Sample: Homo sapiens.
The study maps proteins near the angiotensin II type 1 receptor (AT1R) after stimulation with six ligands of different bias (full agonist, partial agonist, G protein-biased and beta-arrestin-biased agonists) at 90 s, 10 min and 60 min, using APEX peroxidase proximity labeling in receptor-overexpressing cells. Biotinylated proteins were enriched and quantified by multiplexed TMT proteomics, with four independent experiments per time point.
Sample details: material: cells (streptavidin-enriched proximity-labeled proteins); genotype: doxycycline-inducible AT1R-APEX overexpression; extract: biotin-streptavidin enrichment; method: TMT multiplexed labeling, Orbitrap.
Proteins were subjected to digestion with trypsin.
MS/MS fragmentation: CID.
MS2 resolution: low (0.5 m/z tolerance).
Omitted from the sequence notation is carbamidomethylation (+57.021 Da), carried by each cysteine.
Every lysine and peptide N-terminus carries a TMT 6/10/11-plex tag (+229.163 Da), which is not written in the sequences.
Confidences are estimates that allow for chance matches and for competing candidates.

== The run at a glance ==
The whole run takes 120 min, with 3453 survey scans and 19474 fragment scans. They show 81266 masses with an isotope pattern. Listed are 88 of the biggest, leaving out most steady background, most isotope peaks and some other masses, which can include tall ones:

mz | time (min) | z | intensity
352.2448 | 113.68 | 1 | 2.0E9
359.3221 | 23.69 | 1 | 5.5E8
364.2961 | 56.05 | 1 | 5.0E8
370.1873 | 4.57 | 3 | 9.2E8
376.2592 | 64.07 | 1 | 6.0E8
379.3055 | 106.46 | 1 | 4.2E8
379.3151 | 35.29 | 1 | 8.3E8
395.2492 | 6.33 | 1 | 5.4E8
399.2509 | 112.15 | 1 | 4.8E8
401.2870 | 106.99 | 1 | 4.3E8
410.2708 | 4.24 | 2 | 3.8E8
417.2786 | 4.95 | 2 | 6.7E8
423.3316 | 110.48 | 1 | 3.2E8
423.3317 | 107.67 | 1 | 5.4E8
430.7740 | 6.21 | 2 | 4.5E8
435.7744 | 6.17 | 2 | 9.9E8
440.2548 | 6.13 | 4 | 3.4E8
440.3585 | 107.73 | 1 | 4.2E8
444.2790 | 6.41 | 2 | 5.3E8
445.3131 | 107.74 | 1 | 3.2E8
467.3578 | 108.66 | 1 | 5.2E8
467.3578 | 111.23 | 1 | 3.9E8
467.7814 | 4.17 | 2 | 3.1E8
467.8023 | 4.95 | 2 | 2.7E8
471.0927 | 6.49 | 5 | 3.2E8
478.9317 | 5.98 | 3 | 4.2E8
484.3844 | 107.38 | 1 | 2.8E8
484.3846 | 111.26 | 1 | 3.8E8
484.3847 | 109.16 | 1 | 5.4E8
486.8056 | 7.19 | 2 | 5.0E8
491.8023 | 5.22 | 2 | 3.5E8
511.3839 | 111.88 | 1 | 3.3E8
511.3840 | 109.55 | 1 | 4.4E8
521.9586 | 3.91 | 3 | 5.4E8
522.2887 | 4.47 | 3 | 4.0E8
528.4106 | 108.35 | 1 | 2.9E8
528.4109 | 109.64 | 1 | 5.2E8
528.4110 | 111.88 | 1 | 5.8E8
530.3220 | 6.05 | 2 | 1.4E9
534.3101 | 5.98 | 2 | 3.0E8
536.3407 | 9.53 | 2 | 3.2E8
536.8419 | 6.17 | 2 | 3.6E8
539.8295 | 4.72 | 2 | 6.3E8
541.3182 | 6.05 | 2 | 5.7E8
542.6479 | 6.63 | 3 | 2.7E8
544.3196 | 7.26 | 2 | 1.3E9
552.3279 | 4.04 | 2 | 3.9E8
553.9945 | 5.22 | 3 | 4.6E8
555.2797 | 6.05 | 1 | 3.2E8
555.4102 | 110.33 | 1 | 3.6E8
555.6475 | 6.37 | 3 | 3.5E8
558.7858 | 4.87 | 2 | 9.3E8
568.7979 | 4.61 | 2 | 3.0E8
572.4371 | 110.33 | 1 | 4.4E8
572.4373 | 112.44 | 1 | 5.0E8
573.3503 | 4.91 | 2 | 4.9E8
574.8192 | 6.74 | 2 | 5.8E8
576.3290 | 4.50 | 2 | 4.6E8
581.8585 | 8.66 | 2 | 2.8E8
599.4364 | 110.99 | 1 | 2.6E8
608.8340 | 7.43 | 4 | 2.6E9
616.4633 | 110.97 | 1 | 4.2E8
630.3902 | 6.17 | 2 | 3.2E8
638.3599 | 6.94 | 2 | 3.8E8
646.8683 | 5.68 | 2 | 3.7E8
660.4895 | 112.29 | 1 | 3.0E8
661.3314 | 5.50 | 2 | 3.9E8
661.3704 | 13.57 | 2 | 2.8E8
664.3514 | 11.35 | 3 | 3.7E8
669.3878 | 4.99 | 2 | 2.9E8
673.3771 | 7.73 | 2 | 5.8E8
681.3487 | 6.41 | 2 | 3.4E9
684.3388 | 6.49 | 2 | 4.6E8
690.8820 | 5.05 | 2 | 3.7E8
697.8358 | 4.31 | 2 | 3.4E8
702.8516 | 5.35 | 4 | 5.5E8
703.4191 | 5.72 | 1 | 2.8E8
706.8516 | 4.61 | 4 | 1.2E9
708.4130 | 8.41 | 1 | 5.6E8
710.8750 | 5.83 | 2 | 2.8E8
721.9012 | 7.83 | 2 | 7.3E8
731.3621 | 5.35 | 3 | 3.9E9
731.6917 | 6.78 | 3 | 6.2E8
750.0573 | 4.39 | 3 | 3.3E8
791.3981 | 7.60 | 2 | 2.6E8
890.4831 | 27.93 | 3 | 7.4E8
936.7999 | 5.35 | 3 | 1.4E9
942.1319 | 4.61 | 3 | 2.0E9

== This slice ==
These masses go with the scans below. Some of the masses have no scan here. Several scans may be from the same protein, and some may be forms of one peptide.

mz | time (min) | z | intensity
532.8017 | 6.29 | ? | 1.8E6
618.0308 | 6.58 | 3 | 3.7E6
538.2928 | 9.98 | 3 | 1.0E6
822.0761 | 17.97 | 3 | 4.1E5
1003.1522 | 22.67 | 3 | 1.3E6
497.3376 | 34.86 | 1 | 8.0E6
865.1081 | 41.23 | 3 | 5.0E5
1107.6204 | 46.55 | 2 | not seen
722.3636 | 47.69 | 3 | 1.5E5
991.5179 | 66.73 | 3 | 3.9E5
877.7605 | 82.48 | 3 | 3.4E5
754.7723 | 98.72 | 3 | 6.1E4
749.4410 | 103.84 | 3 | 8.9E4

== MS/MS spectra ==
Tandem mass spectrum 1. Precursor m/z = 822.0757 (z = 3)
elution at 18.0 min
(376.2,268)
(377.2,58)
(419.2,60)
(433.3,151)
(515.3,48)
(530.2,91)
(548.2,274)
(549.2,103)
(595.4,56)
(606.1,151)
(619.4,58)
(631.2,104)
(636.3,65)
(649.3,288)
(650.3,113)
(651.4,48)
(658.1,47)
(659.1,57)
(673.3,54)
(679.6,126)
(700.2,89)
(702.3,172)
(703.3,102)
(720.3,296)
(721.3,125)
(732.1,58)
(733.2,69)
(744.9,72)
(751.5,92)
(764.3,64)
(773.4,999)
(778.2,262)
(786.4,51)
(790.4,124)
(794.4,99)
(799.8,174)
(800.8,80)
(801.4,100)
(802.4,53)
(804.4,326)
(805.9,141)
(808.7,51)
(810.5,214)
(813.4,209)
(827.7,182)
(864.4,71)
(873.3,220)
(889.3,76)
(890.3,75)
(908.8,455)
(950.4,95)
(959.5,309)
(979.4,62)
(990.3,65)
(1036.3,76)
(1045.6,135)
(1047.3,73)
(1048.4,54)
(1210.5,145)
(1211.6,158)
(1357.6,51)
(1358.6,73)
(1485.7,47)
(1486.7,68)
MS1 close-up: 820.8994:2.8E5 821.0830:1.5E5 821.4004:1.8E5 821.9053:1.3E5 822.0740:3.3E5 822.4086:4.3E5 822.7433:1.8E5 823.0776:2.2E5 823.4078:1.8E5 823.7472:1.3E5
Match: NLDTTDTGYFQCVATN(deam)GK [98%]
Fragment assignments:
376.2  y1
377.2  y1+i
433.3  y2
530.2  y3-H2O
548.2  y3
549.2  y3+i
606.1  b9^2
631.2  y4-H2O
649.3  y4
650.3  y4+i
673.3  b4
679.6  b10^2
702.3  y5-H2O
720.3  y5
721.3  y5+i
801.4  y6-H2O
873.3  b13^2
889.3  b6
908.8  b14^2
979.4  y7
990.3  b7
1047.3  b8
1048.4  b8+i
1210.5  b9
1357.6  b10
1485.7  b11

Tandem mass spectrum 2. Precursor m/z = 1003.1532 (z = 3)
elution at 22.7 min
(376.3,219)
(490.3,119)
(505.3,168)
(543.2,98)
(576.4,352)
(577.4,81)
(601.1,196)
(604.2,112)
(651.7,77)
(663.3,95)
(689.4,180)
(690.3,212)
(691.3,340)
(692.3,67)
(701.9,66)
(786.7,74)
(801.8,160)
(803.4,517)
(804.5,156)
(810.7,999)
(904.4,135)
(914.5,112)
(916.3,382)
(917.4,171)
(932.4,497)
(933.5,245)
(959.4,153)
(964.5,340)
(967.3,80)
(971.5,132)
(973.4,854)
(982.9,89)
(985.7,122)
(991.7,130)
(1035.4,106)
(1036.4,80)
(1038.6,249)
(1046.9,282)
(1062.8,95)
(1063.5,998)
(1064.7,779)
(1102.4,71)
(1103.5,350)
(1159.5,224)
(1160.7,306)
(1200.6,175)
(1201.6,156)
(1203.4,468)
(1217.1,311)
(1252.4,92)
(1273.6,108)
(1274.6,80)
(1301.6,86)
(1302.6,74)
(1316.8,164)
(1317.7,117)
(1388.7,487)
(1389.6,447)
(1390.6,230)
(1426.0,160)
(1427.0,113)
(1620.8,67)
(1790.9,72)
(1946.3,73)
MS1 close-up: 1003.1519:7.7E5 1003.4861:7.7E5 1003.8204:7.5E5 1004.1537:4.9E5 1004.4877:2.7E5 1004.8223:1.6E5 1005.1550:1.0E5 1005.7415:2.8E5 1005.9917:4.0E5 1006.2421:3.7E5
Match: MENSPQFPIDGCTTHMENLAEK [99%]
Fragment assignments:
376.3  y1
490.3  b2
505.3  y2
576.4  y3
577.4  y3+i
601.1  y8^2
604.2  b3
651.7  y9^2
663.3  a4
689.4  y4
691.3  b4
692.3  b4+i
701.9  y10^2
803.4  b12^2 or y5
810.7  y12^2
904.4  b14^2
914.5  y6-H2O
932.4  y6
933.5  y6+i
973.4  y15^2 or b15^2
1035.4  a7
1038.6  b16^2
1046.9  y16^2
1063.5  y7 or b7
1159.5  y18^2
1200.6  y8
1201.6  y8+i
1252.4  b20^2
1273.6  b9
1274.6  b9+i
1301.6  y9
1302.6  y9+i
1316.8  b21^2
1388.7  b10
1389.6  b10+i
1790.9  b14-NH3

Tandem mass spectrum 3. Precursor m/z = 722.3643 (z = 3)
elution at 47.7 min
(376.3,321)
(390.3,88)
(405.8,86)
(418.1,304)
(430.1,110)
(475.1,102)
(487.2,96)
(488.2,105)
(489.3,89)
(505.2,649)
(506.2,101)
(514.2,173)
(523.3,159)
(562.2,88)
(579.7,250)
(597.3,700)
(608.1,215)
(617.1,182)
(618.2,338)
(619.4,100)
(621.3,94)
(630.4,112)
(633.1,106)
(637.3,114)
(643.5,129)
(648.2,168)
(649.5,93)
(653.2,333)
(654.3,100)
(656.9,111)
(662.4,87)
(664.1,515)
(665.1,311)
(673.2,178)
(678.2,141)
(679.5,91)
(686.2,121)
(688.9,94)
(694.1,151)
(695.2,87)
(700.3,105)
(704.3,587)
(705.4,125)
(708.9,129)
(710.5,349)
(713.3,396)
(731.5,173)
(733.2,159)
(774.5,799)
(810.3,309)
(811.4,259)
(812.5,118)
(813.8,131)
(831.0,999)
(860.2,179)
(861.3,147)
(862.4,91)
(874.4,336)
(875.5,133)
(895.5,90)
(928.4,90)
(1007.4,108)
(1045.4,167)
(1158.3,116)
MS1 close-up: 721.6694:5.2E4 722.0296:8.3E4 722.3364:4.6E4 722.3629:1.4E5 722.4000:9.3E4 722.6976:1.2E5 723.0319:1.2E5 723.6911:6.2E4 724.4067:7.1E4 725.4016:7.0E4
Match: AANMPDSELFELISENR [99%]
Fragment assignments:
418.1  y3
487.2  y4-H2O
505.2  y4
506.2  y4+i
523.3  b8^2
579.7  b9^2
617.1  b4
618.2  y5
619.4  y5+i
653.2  b10^2
731.5  y6
774.5  b12^2
831.0  b13^2
874.4  b14^2
1007.4  y8
1045.4  b8
1158.3  b9

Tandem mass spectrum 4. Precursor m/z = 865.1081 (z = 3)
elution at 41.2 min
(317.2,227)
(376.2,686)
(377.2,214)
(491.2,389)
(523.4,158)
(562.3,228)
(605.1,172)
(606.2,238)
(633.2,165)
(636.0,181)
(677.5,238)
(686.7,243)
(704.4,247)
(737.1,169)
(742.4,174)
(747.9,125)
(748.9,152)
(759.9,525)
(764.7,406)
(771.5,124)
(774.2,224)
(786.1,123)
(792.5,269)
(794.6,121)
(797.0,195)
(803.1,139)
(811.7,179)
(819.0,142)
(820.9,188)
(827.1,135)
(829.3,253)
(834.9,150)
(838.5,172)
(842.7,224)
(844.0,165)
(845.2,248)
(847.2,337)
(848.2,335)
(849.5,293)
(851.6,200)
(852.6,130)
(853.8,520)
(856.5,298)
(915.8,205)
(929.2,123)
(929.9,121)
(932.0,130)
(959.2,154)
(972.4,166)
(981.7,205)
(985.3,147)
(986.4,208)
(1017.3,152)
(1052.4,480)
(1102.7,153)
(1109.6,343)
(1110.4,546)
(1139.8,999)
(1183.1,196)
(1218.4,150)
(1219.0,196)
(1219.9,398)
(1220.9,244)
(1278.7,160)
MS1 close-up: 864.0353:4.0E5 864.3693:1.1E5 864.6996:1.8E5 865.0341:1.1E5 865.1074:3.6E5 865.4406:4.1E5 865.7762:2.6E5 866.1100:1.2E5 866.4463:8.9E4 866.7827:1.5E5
Match: SPPLIGSESAYESFLSADDK, carrying a sodium ion in place of a proton (+21.982 Da) at an undetermined site [90%]
Fragment assignments:
317.2  b1
376.2  y1
377.2  y1+i
491.2  y2
606.2  y3
677.5  y4
748.9  y11^2
764.7  y5
792.5  y12^2
794.6  b6
929.2  y15^2
959.2  b16^2
1052.4  b18^2
1109.6  b19^2

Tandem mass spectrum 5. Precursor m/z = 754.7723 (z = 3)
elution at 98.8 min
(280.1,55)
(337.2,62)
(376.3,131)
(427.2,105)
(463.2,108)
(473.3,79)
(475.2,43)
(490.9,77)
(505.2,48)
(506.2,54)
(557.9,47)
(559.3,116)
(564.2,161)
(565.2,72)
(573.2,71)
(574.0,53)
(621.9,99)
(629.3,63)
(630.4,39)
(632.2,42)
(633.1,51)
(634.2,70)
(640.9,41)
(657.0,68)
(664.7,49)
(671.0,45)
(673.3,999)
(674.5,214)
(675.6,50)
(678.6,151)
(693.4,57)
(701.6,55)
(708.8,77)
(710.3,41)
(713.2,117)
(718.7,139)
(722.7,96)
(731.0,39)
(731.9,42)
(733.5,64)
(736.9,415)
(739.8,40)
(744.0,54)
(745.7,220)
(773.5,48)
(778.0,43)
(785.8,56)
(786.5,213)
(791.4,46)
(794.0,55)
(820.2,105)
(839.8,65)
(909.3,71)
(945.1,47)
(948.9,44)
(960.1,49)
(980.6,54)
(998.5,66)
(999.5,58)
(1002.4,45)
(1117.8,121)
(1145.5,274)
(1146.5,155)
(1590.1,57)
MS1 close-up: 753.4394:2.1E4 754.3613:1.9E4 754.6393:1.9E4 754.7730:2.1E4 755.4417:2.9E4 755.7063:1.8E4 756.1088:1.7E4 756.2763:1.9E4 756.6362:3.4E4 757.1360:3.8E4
Match: FFM(ox)LLTFPLSFPISK [99%]
Fragment assignments:
337.2  y4^2
376.3  y1
463.2  y2
506.2  b2-H2O
559.3  y8^2 or y3-NH3
564.2  b7-H2O^2
573.2  b7^2
621.9  b8^2
633.1  y9^2
673.3  y4
674.5  y4+i
678.6  b9^2
739.8  y11^2
786.5  b11-H2O^2
820.2  y5
998.5  b6
1117.8  y8
1145.5  b7
1146.5  b7+i

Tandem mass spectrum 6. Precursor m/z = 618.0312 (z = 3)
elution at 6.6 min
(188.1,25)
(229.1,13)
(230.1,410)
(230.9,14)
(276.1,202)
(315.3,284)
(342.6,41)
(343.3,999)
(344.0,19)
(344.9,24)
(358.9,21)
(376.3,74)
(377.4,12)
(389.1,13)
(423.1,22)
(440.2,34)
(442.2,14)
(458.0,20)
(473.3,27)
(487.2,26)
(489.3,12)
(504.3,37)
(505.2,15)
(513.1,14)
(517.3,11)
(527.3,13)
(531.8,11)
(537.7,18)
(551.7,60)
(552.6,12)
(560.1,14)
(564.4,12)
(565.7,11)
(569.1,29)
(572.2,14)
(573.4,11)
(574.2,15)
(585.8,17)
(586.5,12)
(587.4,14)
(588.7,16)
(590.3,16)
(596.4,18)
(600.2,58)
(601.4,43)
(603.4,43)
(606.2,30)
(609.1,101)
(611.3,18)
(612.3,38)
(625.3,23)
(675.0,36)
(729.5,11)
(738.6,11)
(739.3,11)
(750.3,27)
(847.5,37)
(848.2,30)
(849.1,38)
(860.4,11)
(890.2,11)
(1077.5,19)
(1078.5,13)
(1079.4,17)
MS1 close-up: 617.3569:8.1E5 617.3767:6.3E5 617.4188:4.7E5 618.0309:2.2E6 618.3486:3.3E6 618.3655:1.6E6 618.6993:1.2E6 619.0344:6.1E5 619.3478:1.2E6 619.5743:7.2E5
Match: KEEQEFVQK [90%]
Fragment assignments:
358.9  b2^2
376.3  y1
377.4  y1+i
423.1  b3^2
440.2  y5^2
551.7  b5^2
569.1  y7^2
603.4  y3
612.3  p-H2O^3
625.3  b6^2
675.0  b7^2
750.3  y4

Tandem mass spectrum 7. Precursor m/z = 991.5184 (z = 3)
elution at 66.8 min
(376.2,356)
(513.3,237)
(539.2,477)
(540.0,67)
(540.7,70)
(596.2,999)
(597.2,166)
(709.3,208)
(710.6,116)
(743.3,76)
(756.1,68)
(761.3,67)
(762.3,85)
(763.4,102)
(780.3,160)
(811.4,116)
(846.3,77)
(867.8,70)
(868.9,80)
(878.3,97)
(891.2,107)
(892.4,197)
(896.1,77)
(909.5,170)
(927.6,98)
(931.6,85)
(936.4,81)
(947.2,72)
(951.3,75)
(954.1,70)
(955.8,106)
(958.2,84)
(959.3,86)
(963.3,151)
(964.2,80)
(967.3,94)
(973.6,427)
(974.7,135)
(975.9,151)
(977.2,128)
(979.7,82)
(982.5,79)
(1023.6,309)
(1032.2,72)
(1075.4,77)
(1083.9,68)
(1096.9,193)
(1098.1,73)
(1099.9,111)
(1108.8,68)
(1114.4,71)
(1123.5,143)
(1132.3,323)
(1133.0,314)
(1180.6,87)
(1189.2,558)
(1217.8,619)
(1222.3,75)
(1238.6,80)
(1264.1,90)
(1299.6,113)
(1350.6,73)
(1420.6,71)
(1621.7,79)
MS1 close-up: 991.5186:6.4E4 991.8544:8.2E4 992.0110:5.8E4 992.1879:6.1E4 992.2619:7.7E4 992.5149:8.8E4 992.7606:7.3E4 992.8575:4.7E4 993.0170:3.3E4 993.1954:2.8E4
Match: GPEPGPQPTMEGDVLDTLEALGYK [99%]
Fragment assignments:
376.2  y1
513.3  b3
539.2  y2
596.2  y3
597.2  y3+i
709.3  y4
762.3  y5-H2O or b13^2
763.4  y5-NH3
780.3  y5
811.4  b14^2
892.4  b7
909.5  y6
975.9  b17^2
1023.6  b18-H2O^2
1096.9  b19^2
1123.5  y8
1132.3  b20^2
1189.2  b21^2
1217.8  b22^2
1238.6  y9
1299.6  b23^2
1350.6  b11
1621.7  b14

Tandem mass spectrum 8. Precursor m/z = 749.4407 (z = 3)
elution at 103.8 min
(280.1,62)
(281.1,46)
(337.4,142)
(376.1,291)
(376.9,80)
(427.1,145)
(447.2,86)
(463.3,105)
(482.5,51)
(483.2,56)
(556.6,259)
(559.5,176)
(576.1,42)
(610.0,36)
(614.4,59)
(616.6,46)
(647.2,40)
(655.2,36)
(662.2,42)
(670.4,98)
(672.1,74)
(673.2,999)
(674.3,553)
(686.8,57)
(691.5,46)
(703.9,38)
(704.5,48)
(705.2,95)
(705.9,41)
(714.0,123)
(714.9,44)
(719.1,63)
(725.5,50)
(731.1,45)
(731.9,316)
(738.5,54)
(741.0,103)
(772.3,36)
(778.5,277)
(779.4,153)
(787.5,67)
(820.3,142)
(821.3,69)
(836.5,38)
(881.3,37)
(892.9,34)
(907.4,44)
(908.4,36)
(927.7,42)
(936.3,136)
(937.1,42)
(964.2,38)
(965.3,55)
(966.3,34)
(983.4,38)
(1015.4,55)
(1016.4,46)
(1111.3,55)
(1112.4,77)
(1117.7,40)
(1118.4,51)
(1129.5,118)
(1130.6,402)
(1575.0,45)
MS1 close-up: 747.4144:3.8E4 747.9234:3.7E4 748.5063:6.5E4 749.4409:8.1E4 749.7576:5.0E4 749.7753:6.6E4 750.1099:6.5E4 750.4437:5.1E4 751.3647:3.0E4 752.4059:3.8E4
Against scan 5, this peptide measures about 15.99 Da lighter. Shared peaks include scan 5's y1, y2, y4, y4^2, y5 and y8. Moved by the same mass, divided by the ion's charge: scan 5's b7 to 1129.5, b9^2 to 670.4.
Match: FFMLLTFPLSFPISK [99%]
Fragment assignments:
337.4  y4^2
376.1  y1
463.3  y2
556.6  b7-H2O^2 or b7-NH3^2
559.5  y8^2
576.1  y3
655.2  b3
670.4  b9^2
673.2  y4
674.3  y4+i
705.2  b10-H2O^2 or b10-NH3^2
714.0  b10^2
778.5  b11-H2O^2
820.3  y5
821.3  y5+i
881.3  b5
907.4  y6
936.3  b14^2
1117.7  y8
1129.5  b7

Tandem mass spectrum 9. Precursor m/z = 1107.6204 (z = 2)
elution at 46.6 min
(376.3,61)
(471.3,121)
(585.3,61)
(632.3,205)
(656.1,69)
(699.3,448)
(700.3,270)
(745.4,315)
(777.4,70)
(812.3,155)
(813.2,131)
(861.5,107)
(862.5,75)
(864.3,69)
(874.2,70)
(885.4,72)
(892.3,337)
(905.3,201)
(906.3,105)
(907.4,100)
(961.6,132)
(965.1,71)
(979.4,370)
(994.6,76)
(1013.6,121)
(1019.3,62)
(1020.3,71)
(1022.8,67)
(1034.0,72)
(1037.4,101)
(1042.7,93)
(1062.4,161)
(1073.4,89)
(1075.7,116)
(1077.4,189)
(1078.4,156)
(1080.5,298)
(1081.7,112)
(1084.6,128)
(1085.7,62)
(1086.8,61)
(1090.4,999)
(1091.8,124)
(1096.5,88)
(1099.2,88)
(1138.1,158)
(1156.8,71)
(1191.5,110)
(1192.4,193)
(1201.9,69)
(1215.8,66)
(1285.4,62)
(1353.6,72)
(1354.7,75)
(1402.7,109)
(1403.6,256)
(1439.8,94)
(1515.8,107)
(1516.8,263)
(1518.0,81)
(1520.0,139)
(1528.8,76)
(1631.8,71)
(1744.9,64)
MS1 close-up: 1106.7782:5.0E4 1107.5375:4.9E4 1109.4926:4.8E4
Match: QLLDLPLDTDLENEK [99%]
Fragment assignments:
376.3  y1
471.3  b2
699.3  b4
812.3  b5
861.5  y5
862.5  y5+i
892.3  b6-NH3
994.6  a7
1077.4  y7
1078.4  y7+i
1192.4  y8
1353.6  b10
1354.7  b10+i
1402.7  y10
1515.8  y11

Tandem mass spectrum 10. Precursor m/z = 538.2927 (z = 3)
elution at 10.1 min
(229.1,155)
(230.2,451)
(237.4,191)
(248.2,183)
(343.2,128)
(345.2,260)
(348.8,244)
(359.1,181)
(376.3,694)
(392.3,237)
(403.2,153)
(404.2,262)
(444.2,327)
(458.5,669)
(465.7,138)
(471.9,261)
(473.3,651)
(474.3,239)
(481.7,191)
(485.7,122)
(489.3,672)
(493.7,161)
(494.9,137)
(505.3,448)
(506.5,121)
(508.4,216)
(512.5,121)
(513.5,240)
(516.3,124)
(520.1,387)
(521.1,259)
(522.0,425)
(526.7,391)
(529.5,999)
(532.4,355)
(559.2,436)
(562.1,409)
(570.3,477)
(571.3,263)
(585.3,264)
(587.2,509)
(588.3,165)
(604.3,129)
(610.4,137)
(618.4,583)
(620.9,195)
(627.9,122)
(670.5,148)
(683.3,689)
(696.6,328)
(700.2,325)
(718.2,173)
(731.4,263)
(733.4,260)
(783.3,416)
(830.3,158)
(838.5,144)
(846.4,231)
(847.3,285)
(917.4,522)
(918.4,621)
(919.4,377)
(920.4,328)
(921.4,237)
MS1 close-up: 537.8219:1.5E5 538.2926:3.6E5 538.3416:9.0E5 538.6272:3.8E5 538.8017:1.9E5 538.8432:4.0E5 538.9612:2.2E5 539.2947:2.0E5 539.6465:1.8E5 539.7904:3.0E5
Match: EPNLFSHDAVVR [99%]
Fragment assignments:
348.8  y6^2 or y9^3
359.1  b1
392.3  y7^2
444.2  y4
465.7  y8^2
532.4  p-H2O^3
559.2  y5
570.3  b3
585.3  b8^2
620.9  b9^2
627.9  y11^2
670.5  b10^2
683.3  b4
783.3  y7
917.4  b6

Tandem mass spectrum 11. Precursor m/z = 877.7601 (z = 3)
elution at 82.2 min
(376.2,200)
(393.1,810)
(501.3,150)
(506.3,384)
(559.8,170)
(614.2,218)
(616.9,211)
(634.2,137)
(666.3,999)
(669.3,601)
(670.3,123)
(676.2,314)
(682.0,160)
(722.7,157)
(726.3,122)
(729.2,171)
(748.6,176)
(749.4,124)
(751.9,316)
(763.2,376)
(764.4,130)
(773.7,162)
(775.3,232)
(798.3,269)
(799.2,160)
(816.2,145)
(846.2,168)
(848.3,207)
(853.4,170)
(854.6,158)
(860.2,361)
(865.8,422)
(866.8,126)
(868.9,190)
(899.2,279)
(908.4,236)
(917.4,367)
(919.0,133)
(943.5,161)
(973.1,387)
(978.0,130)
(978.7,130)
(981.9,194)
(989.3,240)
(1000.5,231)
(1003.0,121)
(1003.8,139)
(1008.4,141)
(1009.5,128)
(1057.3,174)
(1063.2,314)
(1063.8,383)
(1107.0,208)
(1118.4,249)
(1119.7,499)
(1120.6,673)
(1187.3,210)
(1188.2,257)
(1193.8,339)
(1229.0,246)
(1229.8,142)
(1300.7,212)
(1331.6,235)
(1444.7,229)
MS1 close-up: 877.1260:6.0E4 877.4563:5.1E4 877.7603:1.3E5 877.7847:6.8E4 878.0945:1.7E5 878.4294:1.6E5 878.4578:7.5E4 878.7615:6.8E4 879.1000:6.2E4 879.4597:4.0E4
Match: DECEILENVLCQTEYIFAR [99%]
Fragment assignments:
393.1  y3
506.3  y4
634.2  b3
666.3  b9^2
669.3  y5
670.3  y5+i
722.7  b10^2
763.2  b4
764.4  b4+i
798.3  y6
799.2  y6+i
848.3  a5
899.2  y7
908.4  b13-H2O^2
917.4  b13^2
973.1  b14-H2O^2
981.9  b14^2
989.3  b6
1063.8  b15^2
1118.4  b7
1119.7  b16^2
1187.3  y9
1193.8  b17^2
1229.0  b18^2
1331.6  b9
1444.7  b10

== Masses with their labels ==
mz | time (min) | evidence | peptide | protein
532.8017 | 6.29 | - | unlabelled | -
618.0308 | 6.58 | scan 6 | KEEQEFVQK | a variant or close relative of SLK
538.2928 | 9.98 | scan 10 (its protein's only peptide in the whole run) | EPNLFSHDAVVR | REL (rests on one peptide)
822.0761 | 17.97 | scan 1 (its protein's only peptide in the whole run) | NLDTTDTGYFQCVATN(deam)GK | ROR1 (rests on one peptide)
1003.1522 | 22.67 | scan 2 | MENSPQFPIDGCTTHMENLAEK | CNNM4
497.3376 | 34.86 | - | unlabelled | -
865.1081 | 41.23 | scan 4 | SPPLIGSESAYESFLSADDK and a sodium ion in place of a proton (+21.982 Da), position not fixed by the fragments | MAP1B
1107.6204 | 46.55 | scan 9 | QLLDLPLDTDLENEK | ZW10
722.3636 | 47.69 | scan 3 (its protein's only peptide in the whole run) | AANMPDSELFELISENR | POLE (rests on one peptide)
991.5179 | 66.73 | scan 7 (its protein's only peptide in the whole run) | GPEPGPQPTMEGDVLDTLEALGYK | FAM98B (rests on one peptide)
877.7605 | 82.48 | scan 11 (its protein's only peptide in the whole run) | DECEILENVLCQTEYIFAR | ROR1 (rests on one peptide)
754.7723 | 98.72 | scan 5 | FFM(ox)LLTFPLSFPISK | CNNM4
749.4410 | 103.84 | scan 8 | FFMLLTFPLSFPISK | CNNM4

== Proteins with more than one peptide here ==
- Scans 1 and 11: 2 peptides of Inactive tyrosine-protein kinase transmembrane receptor ROR1 (ROR1, Q01973). These scans cover residues 120-137 and 250-268 of its 937 residues.
- Scans 2, 5 and 8: 2 peptides of Metal transporter CNNM4 (CNNM4, Q6P4Q7). These scans cover residues 308-322 and 725-746 of its 775 residues.